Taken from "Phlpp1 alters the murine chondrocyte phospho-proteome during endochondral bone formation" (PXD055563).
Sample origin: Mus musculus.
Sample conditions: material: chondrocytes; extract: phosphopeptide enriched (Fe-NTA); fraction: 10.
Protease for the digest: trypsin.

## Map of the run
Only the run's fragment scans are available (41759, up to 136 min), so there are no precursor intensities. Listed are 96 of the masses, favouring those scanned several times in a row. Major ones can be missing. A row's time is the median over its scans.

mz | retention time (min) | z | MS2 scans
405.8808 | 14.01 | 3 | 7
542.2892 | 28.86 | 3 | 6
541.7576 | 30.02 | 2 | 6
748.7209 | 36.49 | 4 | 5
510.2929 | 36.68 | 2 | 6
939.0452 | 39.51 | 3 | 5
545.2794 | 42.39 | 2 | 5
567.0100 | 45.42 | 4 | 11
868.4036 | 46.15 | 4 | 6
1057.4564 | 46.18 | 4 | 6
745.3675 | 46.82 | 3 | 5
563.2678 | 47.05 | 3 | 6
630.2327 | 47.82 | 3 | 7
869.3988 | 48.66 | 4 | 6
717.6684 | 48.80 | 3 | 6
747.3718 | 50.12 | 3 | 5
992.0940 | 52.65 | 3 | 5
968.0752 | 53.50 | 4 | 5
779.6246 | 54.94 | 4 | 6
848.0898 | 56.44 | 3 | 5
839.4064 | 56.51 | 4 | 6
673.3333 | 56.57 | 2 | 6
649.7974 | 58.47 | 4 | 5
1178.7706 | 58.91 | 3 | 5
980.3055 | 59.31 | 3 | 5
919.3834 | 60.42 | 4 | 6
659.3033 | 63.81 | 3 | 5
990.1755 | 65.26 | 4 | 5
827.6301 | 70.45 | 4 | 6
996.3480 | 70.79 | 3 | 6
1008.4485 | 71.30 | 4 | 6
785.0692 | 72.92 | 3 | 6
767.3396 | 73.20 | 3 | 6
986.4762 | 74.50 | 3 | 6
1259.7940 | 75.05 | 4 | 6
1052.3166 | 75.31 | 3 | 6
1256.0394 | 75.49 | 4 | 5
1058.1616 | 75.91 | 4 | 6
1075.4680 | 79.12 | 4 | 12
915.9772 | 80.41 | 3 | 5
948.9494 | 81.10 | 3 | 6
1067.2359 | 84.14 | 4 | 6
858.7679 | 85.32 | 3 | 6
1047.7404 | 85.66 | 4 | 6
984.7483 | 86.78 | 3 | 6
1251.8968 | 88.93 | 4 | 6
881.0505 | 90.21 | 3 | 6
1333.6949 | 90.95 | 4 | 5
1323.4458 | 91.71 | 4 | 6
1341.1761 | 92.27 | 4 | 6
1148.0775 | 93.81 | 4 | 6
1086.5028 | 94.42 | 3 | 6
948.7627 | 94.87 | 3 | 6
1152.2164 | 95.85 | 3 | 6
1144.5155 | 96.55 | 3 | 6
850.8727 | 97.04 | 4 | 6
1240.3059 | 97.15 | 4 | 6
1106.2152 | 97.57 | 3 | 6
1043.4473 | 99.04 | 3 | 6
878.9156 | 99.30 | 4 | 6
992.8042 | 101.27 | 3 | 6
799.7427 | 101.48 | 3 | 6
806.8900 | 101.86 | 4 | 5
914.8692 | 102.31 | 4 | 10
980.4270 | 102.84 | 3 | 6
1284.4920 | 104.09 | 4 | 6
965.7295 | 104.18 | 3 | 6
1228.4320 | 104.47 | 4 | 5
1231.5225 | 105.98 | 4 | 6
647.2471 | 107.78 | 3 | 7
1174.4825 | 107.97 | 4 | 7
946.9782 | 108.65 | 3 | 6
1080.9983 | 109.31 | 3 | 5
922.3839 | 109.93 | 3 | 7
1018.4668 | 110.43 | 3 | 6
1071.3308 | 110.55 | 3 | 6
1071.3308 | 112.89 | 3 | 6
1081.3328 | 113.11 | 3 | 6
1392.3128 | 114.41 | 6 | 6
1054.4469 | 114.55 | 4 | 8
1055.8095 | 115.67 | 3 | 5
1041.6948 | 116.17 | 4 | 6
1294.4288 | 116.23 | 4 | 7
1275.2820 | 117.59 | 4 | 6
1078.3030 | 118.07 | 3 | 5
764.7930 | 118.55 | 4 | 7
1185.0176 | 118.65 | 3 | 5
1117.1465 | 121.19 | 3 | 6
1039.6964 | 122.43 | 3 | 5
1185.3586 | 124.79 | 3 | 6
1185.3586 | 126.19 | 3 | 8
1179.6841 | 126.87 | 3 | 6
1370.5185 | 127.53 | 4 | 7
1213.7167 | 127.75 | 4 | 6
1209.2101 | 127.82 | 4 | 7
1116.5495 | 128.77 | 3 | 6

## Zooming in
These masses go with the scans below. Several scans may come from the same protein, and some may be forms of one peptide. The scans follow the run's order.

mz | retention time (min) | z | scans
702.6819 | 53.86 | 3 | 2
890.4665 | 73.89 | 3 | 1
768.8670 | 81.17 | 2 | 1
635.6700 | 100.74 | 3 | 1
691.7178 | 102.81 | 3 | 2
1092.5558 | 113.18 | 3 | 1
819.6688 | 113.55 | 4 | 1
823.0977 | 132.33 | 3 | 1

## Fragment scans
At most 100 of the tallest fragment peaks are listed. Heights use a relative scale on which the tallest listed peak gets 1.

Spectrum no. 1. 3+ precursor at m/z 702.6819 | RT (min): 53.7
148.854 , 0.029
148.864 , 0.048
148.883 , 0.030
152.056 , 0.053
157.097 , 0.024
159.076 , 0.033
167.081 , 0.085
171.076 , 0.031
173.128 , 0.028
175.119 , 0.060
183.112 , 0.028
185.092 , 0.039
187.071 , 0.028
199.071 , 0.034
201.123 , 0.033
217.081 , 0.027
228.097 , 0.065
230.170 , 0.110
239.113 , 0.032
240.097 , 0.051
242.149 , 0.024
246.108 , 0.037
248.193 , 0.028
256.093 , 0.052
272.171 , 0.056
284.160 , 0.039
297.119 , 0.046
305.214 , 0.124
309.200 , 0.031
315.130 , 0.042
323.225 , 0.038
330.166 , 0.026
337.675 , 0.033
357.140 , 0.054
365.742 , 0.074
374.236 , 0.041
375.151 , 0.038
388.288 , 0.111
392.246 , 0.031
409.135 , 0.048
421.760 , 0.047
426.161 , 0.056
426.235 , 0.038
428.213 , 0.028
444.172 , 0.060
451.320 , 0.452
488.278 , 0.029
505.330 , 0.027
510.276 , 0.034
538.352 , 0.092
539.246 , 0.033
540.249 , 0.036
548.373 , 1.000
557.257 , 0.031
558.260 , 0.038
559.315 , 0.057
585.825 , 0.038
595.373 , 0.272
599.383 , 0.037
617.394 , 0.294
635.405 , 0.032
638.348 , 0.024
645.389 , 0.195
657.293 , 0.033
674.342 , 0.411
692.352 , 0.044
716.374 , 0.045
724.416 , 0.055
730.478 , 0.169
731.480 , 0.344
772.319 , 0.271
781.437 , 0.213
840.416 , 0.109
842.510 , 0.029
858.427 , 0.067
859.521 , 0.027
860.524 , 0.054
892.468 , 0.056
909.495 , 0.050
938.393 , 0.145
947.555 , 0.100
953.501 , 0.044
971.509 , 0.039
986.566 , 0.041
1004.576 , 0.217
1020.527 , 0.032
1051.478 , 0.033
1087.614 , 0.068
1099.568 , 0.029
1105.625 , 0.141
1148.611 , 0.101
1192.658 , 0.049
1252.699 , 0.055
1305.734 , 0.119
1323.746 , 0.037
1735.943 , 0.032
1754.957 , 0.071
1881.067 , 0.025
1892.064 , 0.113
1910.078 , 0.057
Fragment annotation: 451.32 is y1 | 538.35 is y2 | 595.37 is y3 | 724.42 is y4 | 781.44 is y5 | 909.50 is y6 | 657.29 is b4 | 772.32 is b5 | 892.47 is y6-17 | 1020.53 is y7-17 | 510.28 is y7-18^2 | 716.37 is y11-18^2 | 488.28 is b3-98 | 559.32 is b4-98 | 674.34 is b5-98 | 858.43 is b7-98 | 938.39 is b7-18 | 971.51 is b8-98 | 1051.48 is b8-18 | 1099.57 is b9-98 | 558.26 is a3 | 297.12 is int(QGE-18) | 315.13 is int(QGE) | 426.24 is int(PSLQ) | 305.21 is intact tag
Proposed sequence: (tmtpro)-S(ph)GGADPSLQQGEGSK(tmtpro) (secure, 99%)

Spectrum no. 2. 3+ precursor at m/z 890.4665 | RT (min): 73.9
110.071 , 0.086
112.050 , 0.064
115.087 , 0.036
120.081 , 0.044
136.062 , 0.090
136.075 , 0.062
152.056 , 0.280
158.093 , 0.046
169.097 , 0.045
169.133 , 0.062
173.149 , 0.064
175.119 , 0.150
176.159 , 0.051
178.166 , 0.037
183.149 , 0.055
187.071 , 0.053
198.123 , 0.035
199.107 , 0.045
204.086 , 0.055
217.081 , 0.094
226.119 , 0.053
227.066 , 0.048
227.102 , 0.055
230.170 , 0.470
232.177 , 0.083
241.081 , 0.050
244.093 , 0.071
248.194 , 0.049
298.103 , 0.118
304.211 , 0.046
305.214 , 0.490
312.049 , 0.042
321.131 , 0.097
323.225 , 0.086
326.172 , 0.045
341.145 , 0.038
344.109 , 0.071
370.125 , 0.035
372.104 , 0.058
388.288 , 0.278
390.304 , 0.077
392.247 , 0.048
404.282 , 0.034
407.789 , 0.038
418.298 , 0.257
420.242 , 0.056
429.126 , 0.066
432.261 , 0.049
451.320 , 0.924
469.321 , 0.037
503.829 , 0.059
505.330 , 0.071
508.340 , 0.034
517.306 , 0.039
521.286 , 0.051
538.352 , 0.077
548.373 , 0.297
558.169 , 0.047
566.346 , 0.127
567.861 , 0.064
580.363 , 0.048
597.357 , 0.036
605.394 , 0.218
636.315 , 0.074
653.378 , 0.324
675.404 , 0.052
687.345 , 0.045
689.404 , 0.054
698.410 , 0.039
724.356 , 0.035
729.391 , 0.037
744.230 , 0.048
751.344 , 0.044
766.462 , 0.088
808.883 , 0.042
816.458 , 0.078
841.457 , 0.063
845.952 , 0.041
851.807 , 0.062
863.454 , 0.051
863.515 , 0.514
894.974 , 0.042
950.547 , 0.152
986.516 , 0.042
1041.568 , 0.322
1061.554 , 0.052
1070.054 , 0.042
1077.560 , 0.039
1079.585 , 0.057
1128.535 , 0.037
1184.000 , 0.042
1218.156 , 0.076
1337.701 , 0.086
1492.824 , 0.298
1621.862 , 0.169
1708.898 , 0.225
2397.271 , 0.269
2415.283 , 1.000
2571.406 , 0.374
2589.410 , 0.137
Fragment annotation: 451.32 is y1 | 566.35 is y2 | 653.38 is y3 | 766.46 is y4 | 863.52 is y5 | 432.26 is y5^2 | 950.55 is y6 | 1079.59 is y7 | 418.30 is b1 | 505.33 is b2 | 469.32 is b3^2 | 1077.56 is y15-98^2 | 503.83 is b4-98^2 | 567.86 is b5-98^2 | 689.40 is b8-98^2 | 729.39 is b8-18^2 | 1492.82 is b9-98 | 1621.86 is b10-98 | 1708.90 is b11-98 | 390.30 is a1 | 244.09 is int(GGE) | 305.21 is intact tag
Proposed sequence: (tmtpro)-LSK(tmtpro)S(ph)QGGEDESPLSDK(tmtpro) (secure, 99%)

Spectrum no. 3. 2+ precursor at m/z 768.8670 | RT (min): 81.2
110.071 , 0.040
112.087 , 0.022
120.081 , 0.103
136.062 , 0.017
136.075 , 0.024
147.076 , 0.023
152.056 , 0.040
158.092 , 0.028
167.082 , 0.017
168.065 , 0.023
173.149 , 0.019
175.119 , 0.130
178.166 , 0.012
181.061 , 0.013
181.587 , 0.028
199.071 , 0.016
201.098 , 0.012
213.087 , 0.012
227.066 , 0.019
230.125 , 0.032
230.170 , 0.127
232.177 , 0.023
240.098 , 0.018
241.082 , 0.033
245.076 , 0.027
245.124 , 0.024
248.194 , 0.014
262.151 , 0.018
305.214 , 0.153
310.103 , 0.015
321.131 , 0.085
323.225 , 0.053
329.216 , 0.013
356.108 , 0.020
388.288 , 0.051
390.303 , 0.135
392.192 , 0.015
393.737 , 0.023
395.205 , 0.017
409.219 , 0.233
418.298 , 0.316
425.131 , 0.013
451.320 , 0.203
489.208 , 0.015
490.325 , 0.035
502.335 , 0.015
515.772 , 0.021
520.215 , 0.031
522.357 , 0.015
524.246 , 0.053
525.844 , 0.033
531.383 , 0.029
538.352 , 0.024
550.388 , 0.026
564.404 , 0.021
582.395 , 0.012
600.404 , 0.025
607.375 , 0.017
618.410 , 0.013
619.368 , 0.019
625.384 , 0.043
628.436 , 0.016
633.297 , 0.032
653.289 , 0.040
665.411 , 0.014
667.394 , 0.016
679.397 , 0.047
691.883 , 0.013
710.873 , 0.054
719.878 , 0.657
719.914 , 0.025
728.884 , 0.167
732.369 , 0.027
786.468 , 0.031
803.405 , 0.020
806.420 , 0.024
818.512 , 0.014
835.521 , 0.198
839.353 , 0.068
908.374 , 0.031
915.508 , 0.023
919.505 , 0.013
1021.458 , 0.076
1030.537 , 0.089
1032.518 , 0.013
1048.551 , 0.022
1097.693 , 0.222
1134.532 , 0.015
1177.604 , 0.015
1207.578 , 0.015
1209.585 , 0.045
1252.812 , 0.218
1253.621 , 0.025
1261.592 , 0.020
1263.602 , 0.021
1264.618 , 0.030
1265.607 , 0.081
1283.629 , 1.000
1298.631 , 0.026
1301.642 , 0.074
Fragment annotation: 175.12 is y1 | 262.15 is y2 | 409.22 is y3 | 524.25 is y4 | 653.29 is y5 | 839.35 is y7 | 418.30 is b1 | 531.38 is b2 | 158.09 is y1-17 | 245.12 is y2-17 | 392.19 is y3-17 | 908.37 is y8-98 | 1021.46 is y9-98 | 600.40 is b3-98 | 786.47 is b5-98 | 915.51 is b6-98 | 1030.54 is b7-98 | 1177.60 is b8-98 | 390.30 is a1 | 719.88 is prec-98^2 | 112.09 is R-17 immonium | 120.08 is F immonium | 305.21 is intact tag
Proposed sequence: (tmtpro)-LIS(ph)GEEDFSR (secure, 99%)

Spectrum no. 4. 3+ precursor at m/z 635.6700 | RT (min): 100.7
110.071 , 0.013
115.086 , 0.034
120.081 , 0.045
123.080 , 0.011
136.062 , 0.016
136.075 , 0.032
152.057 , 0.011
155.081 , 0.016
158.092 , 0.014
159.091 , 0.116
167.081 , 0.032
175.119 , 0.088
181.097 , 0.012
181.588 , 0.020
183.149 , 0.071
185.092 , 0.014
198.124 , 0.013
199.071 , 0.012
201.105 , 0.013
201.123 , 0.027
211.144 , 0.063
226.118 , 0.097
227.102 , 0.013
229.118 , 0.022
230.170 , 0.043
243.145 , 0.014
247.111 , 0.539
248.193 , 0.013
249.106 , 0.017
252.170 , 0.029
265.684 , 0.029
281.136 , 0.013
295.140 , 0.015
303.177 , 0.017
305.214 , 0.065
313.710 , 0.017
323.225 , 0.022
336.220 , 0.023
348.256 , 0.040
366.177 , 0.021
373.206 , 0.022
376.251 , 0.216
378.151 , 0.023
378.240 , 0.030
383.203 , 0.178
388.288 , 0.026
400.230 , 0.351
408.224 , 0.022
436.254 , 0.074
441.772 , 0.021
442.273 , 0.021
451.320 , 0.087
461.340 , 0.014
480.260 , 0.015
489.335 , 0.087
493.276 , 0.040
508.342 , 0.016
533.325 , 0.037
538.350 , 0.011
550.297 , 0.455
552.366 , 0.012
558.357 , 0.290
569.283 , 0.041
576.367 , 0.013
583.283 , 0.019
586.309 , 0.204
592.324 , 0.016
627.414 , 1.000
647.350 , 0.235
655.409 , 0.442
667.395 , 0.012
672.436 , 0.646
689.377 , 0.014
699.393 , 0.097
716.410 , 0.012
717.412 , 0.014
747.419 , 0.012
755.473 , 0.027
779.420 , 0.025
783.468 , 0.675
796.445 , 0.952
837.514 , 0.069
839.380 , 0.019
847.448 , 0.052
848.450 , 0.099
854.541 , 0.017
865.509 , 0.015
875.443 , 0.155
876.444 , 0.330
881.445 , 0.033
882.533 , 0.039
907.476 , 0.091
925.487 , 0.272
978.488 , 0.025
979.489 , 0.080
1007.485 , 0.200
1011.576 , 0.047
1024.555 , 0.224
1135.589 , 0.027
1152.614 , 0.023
Fragment annotation: 175.12 is y1 | 303.18 is y2 | 400.23 is y3 | 586.31 is y4 | 699.39 is y5 | 796.45 is y6 | 925.49 is y7 | 1024.56 is y8 | 1152.61 is y9 | 376.25 is b1 | 489.34 is b2 | 881.45 is b5 | 158.09 is y1-17 | 383.20 is y3-17 | 569.28 is y4-17 | 779.42 is y6-17 | 907.48 is y7-18 | 1135.59 is y9-17 | 558.36 is b3-98 | 655.41 is b4-98 | 783.47 is b5-98 | 882.53 is b6-98 | 1011.58 is b7-98 | 348.26 is a1 | 461.34 is a2 | 183.15 is int(PL-28) | 198.12 is int(PQ-28) | 201.12 is int(VE-28) | 211.14 is int(PL) | 226.12 is int(PQ) | 227.10 is int(EP) | 229.12 is int(VE) | 159.09 is W immonium | 305.21 is intact tag
Proposed sequence: (tmtpro)-ALS(ph)PQVEPLWPQR (secure, 99%)

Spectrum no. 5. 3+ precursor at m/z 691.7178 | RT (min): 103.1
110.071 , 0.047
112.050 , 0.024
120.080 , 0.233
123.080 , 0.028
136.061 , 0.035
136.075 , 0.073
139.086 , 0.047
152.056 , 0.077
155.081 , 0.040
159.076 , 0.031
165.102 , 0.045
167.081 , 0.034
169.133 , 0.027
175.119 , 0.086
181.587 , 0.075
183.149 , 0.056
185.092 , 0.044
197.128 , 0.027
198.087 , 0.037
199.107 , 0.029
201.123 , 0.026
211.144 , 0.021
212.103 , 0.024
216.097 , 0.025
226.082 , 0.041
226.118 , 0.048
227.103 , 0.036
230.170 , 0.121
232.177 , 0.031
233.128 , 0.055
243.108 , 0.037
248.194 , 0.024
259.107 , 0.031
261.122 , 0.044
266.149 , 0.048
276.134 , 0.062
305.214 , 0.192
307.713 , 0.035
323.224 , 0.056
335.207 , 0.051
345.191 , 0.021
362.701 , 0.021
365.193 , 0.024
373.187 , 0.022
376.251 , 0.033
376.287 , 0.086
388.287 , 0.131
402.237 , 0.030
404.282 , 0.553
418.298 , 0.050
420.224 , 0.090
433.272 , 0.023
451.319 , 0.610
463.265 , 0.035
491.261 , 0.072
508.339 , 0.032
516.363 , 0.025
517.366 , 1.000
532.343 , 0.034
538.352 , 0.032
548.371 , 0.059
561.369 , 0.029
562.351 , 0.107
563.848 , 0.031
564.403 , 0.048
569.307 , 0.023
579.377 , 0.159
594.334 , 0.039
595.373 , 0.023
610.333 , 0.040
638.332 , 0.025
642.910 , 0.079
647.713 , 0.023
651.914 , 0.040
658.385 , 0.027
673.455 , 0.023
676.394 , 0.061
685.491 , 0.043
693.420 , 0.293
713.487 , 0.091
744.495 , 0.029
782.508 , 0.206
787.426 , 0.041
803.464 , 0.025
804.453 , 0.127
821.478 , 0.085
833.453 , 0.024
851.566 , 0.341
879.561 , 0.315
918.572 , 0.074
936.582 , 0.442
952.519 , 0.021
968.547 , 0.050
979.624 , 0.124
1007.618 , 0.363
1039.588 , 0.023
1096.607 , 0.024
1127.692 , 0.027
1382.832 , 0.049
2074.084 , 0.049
Fragment annotation: 451.32 is y1 | 579.38 is y2 | 693.42 is y3 | 821.48 is y4 | 968.55 is y5 | 1039.59 is y6 | 1096.61 is y7 | 404.28 is b1 | 517.37 is b2 | 713.49 is b4 | 561.37 is y2-18 | 562.35 is y2-17 | 676.39 is y3-17 | 803.46 is y4-18 | 804.45 is y4-17 | 782.51 is b5-98 | 879.56 is b6-98 | 936.58 is b7-98 | 1007.62 is b8-98 | 376.29 is a1 | 685.49 is a4 | 155.08 is int(PG) | 169.13 is int(PV-28) | 183.15 is int(LP-28) | 197.13 is int(PV) | 211.14 is int(LP) | 226.12 is int(PGA) | 243.11 is int(QN) | 276.13 is int(FQ) | 373.19 is int(PGAF) | 120.08 is F immonium | 305.21 is intact tag
Proposed sequence: (tmtpro)-VLPVS(ph)PGAFQNQK(tmtpro) (secure, 99%)

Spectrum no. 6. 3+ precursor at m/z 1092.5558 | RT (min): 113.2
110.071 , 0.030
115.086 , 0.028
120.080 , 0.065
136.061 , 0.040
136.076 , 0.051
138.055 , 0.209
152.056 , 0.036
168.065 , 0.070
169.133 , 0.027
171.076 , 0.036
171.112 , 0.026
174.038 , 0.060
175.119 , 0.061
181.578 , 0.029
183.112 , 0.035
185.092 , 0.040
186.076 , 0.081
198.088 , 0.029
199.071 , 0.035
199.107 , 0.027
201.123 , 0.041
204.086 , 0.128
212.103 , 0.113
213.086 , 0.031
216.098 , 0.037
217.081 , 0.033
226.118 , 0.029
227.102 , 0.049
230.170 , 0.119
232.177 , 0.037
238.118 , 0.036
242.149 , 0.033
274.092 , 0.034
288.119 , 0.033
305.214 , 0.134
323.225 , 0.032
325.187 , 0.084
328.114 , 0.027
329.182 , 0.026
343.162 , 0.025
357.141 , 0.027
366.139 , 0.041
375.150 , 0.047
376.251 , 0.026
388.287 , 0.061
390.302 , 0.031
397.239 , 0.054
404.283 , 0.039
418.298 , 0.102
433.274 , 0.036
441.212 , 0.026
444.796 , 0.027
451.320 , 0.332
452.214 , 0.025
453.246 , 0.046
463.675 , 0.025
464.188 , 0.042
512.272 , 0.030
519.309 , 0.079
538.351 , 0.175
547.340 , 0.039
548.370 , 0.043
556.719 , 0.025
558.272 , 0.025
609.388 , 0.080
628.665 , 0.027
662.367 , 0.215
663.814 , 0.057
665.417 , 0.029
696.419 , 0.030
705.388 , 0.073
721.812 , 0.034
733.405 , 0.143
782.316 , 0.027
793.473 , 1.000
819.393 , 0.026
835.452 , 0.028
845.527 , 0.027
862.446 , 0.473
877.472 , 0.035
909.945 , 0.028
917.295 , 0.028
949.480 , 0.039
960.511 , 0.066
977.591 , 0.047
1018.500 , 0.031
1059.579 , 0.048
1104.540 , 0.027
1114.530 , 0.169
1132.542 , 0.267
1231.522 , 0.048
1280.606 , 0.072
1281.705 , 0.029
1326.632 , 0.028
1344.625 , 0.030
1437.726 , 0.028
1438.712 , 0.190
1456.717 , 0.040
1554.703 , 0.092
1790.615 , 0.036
Fragment annotation: 451.32 is y1 | 538.35 is y2 | 609.39 is y3 | 696.42 is y4 | 793.47 is y5 | 397.24 is y5^2 | 977.59 is y7 | 418.30 is b1 | 547.34 is b2 | 662.37 is b3 | 733.41 is b4 | 862.45 is b5 | 949.48 is b6 | 1554.70 is b11 | 1018.50 is b7-98 | 1132.54 is b8-98 | 1456.72 is b11-98 | 390.30 is a1 | 183.11 is int(SL-18) | 185.09 is int(PS) | 198.09 is int(QS-18) | 199.07 is int(ES-18) | 201.12 is int(SL) | 212.10 is int(NP) | 216.10 is int(QS) | 217.08 is int(ES) | 242.15 is int(LQ) | 288.12 is int(AES) | 325.19 is int(PNL) | 329.18 is int(LQS) | 343.16 is int(PSAS) | 375.15 is int(STDA) | 453.25 is int(PNLQ) | 305.21 is intact tag
Proposed sequence: (tmtpro)-LEDAESS(ph)NPNLQSLLSTDALPSASK(tmtpro) (probable, 90%)

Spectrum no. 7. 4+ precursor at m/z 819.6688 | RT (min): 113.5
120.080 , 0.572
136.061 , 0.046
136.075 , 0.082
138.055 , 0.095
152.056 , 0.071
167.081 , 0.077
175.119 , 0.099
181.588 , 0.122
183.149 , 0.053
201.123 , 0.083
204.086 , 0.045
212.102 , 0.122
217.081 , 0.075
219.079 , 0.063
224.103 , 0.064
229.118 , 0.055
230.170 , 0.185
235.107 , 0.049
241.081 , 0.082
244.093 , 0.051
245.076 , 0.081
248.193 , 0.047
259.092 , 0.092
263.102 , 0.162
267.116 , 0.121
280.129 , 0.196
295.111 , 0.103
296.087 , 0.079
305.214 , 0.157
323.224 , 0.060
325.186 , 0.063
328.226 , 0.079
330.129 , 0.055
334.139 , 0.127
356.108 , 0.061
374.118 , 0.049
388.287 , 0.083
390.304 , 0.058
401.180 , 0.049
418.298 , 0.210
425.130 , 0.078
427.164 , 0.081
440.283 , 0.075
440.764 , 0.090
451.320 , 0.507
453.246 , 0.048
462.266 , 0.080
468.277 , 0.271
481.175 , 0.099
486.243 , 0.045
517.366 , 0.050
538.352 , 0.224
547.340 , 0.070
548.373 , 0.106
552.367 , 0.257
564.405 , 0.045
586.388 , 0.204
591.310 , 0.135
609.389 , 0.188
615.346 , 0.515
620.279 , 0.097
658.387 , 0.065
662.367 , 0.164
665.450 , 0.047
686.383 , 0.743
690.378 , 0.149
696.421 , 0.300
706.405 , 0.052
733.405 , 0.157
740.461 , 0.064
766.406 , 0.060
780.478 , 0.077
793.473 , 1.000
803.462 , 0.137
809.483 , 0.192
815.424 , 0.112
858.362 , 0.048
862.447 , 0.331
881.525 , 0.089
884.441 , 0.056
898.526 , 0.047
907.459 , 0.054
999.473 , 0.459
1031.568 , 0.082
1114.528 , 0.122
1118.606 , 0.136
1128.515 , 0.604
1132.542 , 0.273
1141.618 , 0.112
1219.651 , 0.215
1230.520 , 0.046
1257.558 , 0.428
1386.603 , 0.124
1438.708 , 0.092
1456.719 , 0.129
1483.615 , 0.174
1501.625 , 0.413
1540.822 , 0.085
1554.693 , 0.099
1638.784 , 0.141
Same neutral mass as scan 6, in a different charge state and at about the same time. A modification may sit on another residue here, which would move the fragments between the two sites. Recurring here: that scan's b4, b5, b11, y1, y2, y3, y4 and y5.
Fragment annotation: 451.32 is y1 | 538.35 is y2 | 609.39 is y3 | 696.42 is y4 | 793.47 is y5 | 418.30 is b1 | 547.34 is b2 | 662.37 is b3 | 733.41 is b4 | 862.45 is b5 | 1230.52 is b8 | 1554.69 is b11 | 1132.54 is b8-98 | 1456.72 is b11-98 | 390.30 is a1 | 325.19 is int(PNL) | 453.25 is int(PNLQ) | 305.21 is intact tag
Proposed sequence: (tmtpro)-LEDAES(ph)SNPNLQSLLSTDALPSASK(tmtpro) (favoured, 65%); alternatively (tmtpro)-LEDAESS(ph)NPNLQSLLSTDALPSASK(tmtpro) (outside chance, 30%)
Too few site-determining ions to place the modification firmly.

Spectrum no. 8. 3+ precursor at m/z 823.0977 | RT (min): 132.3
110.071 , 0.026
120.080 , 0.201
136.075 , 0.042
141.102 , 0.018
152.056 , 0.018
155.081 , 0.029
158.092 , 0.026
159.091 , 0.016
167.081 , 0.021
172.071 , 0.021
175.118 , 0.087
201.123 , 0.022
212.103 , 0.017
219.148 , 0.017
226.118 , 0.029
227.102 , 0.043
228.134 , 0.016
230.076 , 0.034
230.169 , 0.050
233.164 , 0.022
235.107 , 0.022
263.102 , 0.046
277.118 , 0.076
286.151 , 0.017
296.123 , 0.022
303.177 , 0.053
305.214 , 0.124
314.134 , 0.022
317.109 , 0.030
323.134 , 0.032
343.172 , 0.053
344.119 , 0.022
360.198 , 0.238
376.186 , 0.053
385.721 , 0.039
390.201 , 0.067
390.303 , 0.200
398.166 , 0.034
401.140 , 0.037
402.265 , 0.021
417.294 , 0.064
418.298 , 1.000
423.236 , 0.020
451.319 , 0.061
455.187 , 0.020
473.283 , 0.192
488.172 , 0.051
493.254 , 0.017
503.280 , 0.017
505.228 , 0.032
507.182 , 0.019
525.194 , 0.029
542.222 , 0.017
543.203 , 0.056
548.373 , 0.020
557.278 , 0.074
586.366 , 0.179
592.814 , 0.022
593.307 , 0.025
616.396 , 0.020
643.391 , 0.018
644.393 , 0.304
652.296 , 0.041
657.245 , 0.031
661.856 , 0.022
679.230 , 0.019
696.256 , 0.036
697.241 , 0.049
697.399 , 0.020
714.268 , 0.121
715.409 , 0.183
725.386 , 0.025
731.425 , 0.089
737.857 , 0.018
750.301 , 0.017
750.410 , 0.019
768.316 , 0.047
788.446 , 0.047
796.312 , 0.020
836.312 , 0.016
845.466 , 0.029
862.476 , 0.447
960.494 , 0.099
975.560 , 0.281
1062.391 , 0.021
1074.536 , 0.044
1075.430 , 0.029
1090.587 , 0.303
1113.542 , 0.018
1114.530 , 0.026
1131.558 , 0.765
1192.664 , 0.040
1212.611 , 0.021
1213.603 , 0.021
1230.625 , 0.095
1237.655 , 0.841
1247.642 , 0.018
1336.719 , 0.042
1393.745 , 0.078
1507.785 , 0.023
Fragment annotation: 175.12 is y1 | 303.18 is y3 | 360.20 is y4 | 473.28 is y5 | 586.37 is y6 | 715.41 is y7 | 862.48 is y8 | 975.56 is y9 | 1090.59 is y10 | 1237.66 is y11 | 1336.72 is y12 | 1393.75 is y13 | 1507.79 is y14 | 418.30 is b1 | 644.39 is b3 | 731.43 is b4 | 788.45 is b5 | 845.47 is b6 | 960.49 is b7 | 1074.54 is b8 | 1131.56 is b9 | 1230.63 is b10 | 158.09 is y1-17 | 286.15 is y3-17 | 343.17 is y4-17 | 697.40 is y7-18 | 1113.54 is b9-18 | 1114.53 is b9-17 | 1212.61 is b10-18 | 1213.60 is b10-17 | 390.30 is a1 | 616.40 is a3 | 172.07 is int(NG) | 227.10 is int(PE) | 228.13 is int(IGG) | 230.08 is int(DN) | 235.11 is int(FD-28) | 263.10 is int(FD) | 277.12 is int(FE) | 296.12 is int(PES-18) | 314.13 is int(PES) | 317.11 is int(SGGD) | 344.12 is int(GGDN) | 376.19 is int(FDI) | 390.20 is int(IFE) | 505.23 is int(DIFE) | 543.20 is int(PESGGD) | 120.08 is F immonium | 305.21 is intact tag
Proposed sequence: (tmtpro)-IPESGGDNGVFDIFELIGGAR (secure, 99%)

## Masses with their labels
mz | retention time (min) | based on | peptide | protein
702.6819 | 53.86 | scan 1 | (tmtpro)-S(ph)GGADPSLQQGEGSK(tmtpro) | Srp19
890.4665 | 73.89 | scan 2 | (tmtpro)-LSK(tmtpro)S(ph)QGGEDESPLSDK(tmtpro) | Maf1
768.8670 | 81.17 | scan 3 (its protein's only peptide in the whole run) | (tmtpro)-LIS(ph)GEEDFSR | Dcun1d5 (rests on one peptide)
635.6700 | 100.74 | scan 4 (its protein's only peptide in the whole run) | (tmtpro)-ALS(ph)PQVEPLWPQR | Homez (rests on one peptide)
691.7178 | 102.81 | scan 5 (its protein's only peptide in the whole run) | (tmtpro)-VLPVS(ph)PGAFQNQK(tmtpro) | Zfp719 (rests on one peptide)
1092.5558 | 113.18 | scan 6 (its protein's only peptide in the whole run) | (tmtpro)-LEDAESS(ph)NPNLQSLLSTDALPSASK(tmtpro) | Asf1a (rests on one peptide)
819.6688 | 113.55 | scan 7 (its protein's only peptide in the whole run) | (tmtpro)-LEDAES(ph)SNPNLQSLLSTDALPSASK(tmtpro) (site uncertain) | Asf1a (rests on one peptide)
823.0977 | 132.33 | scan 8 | (tmtpro)-IPESGGDNGVFDIFELIGGAR | Thbs1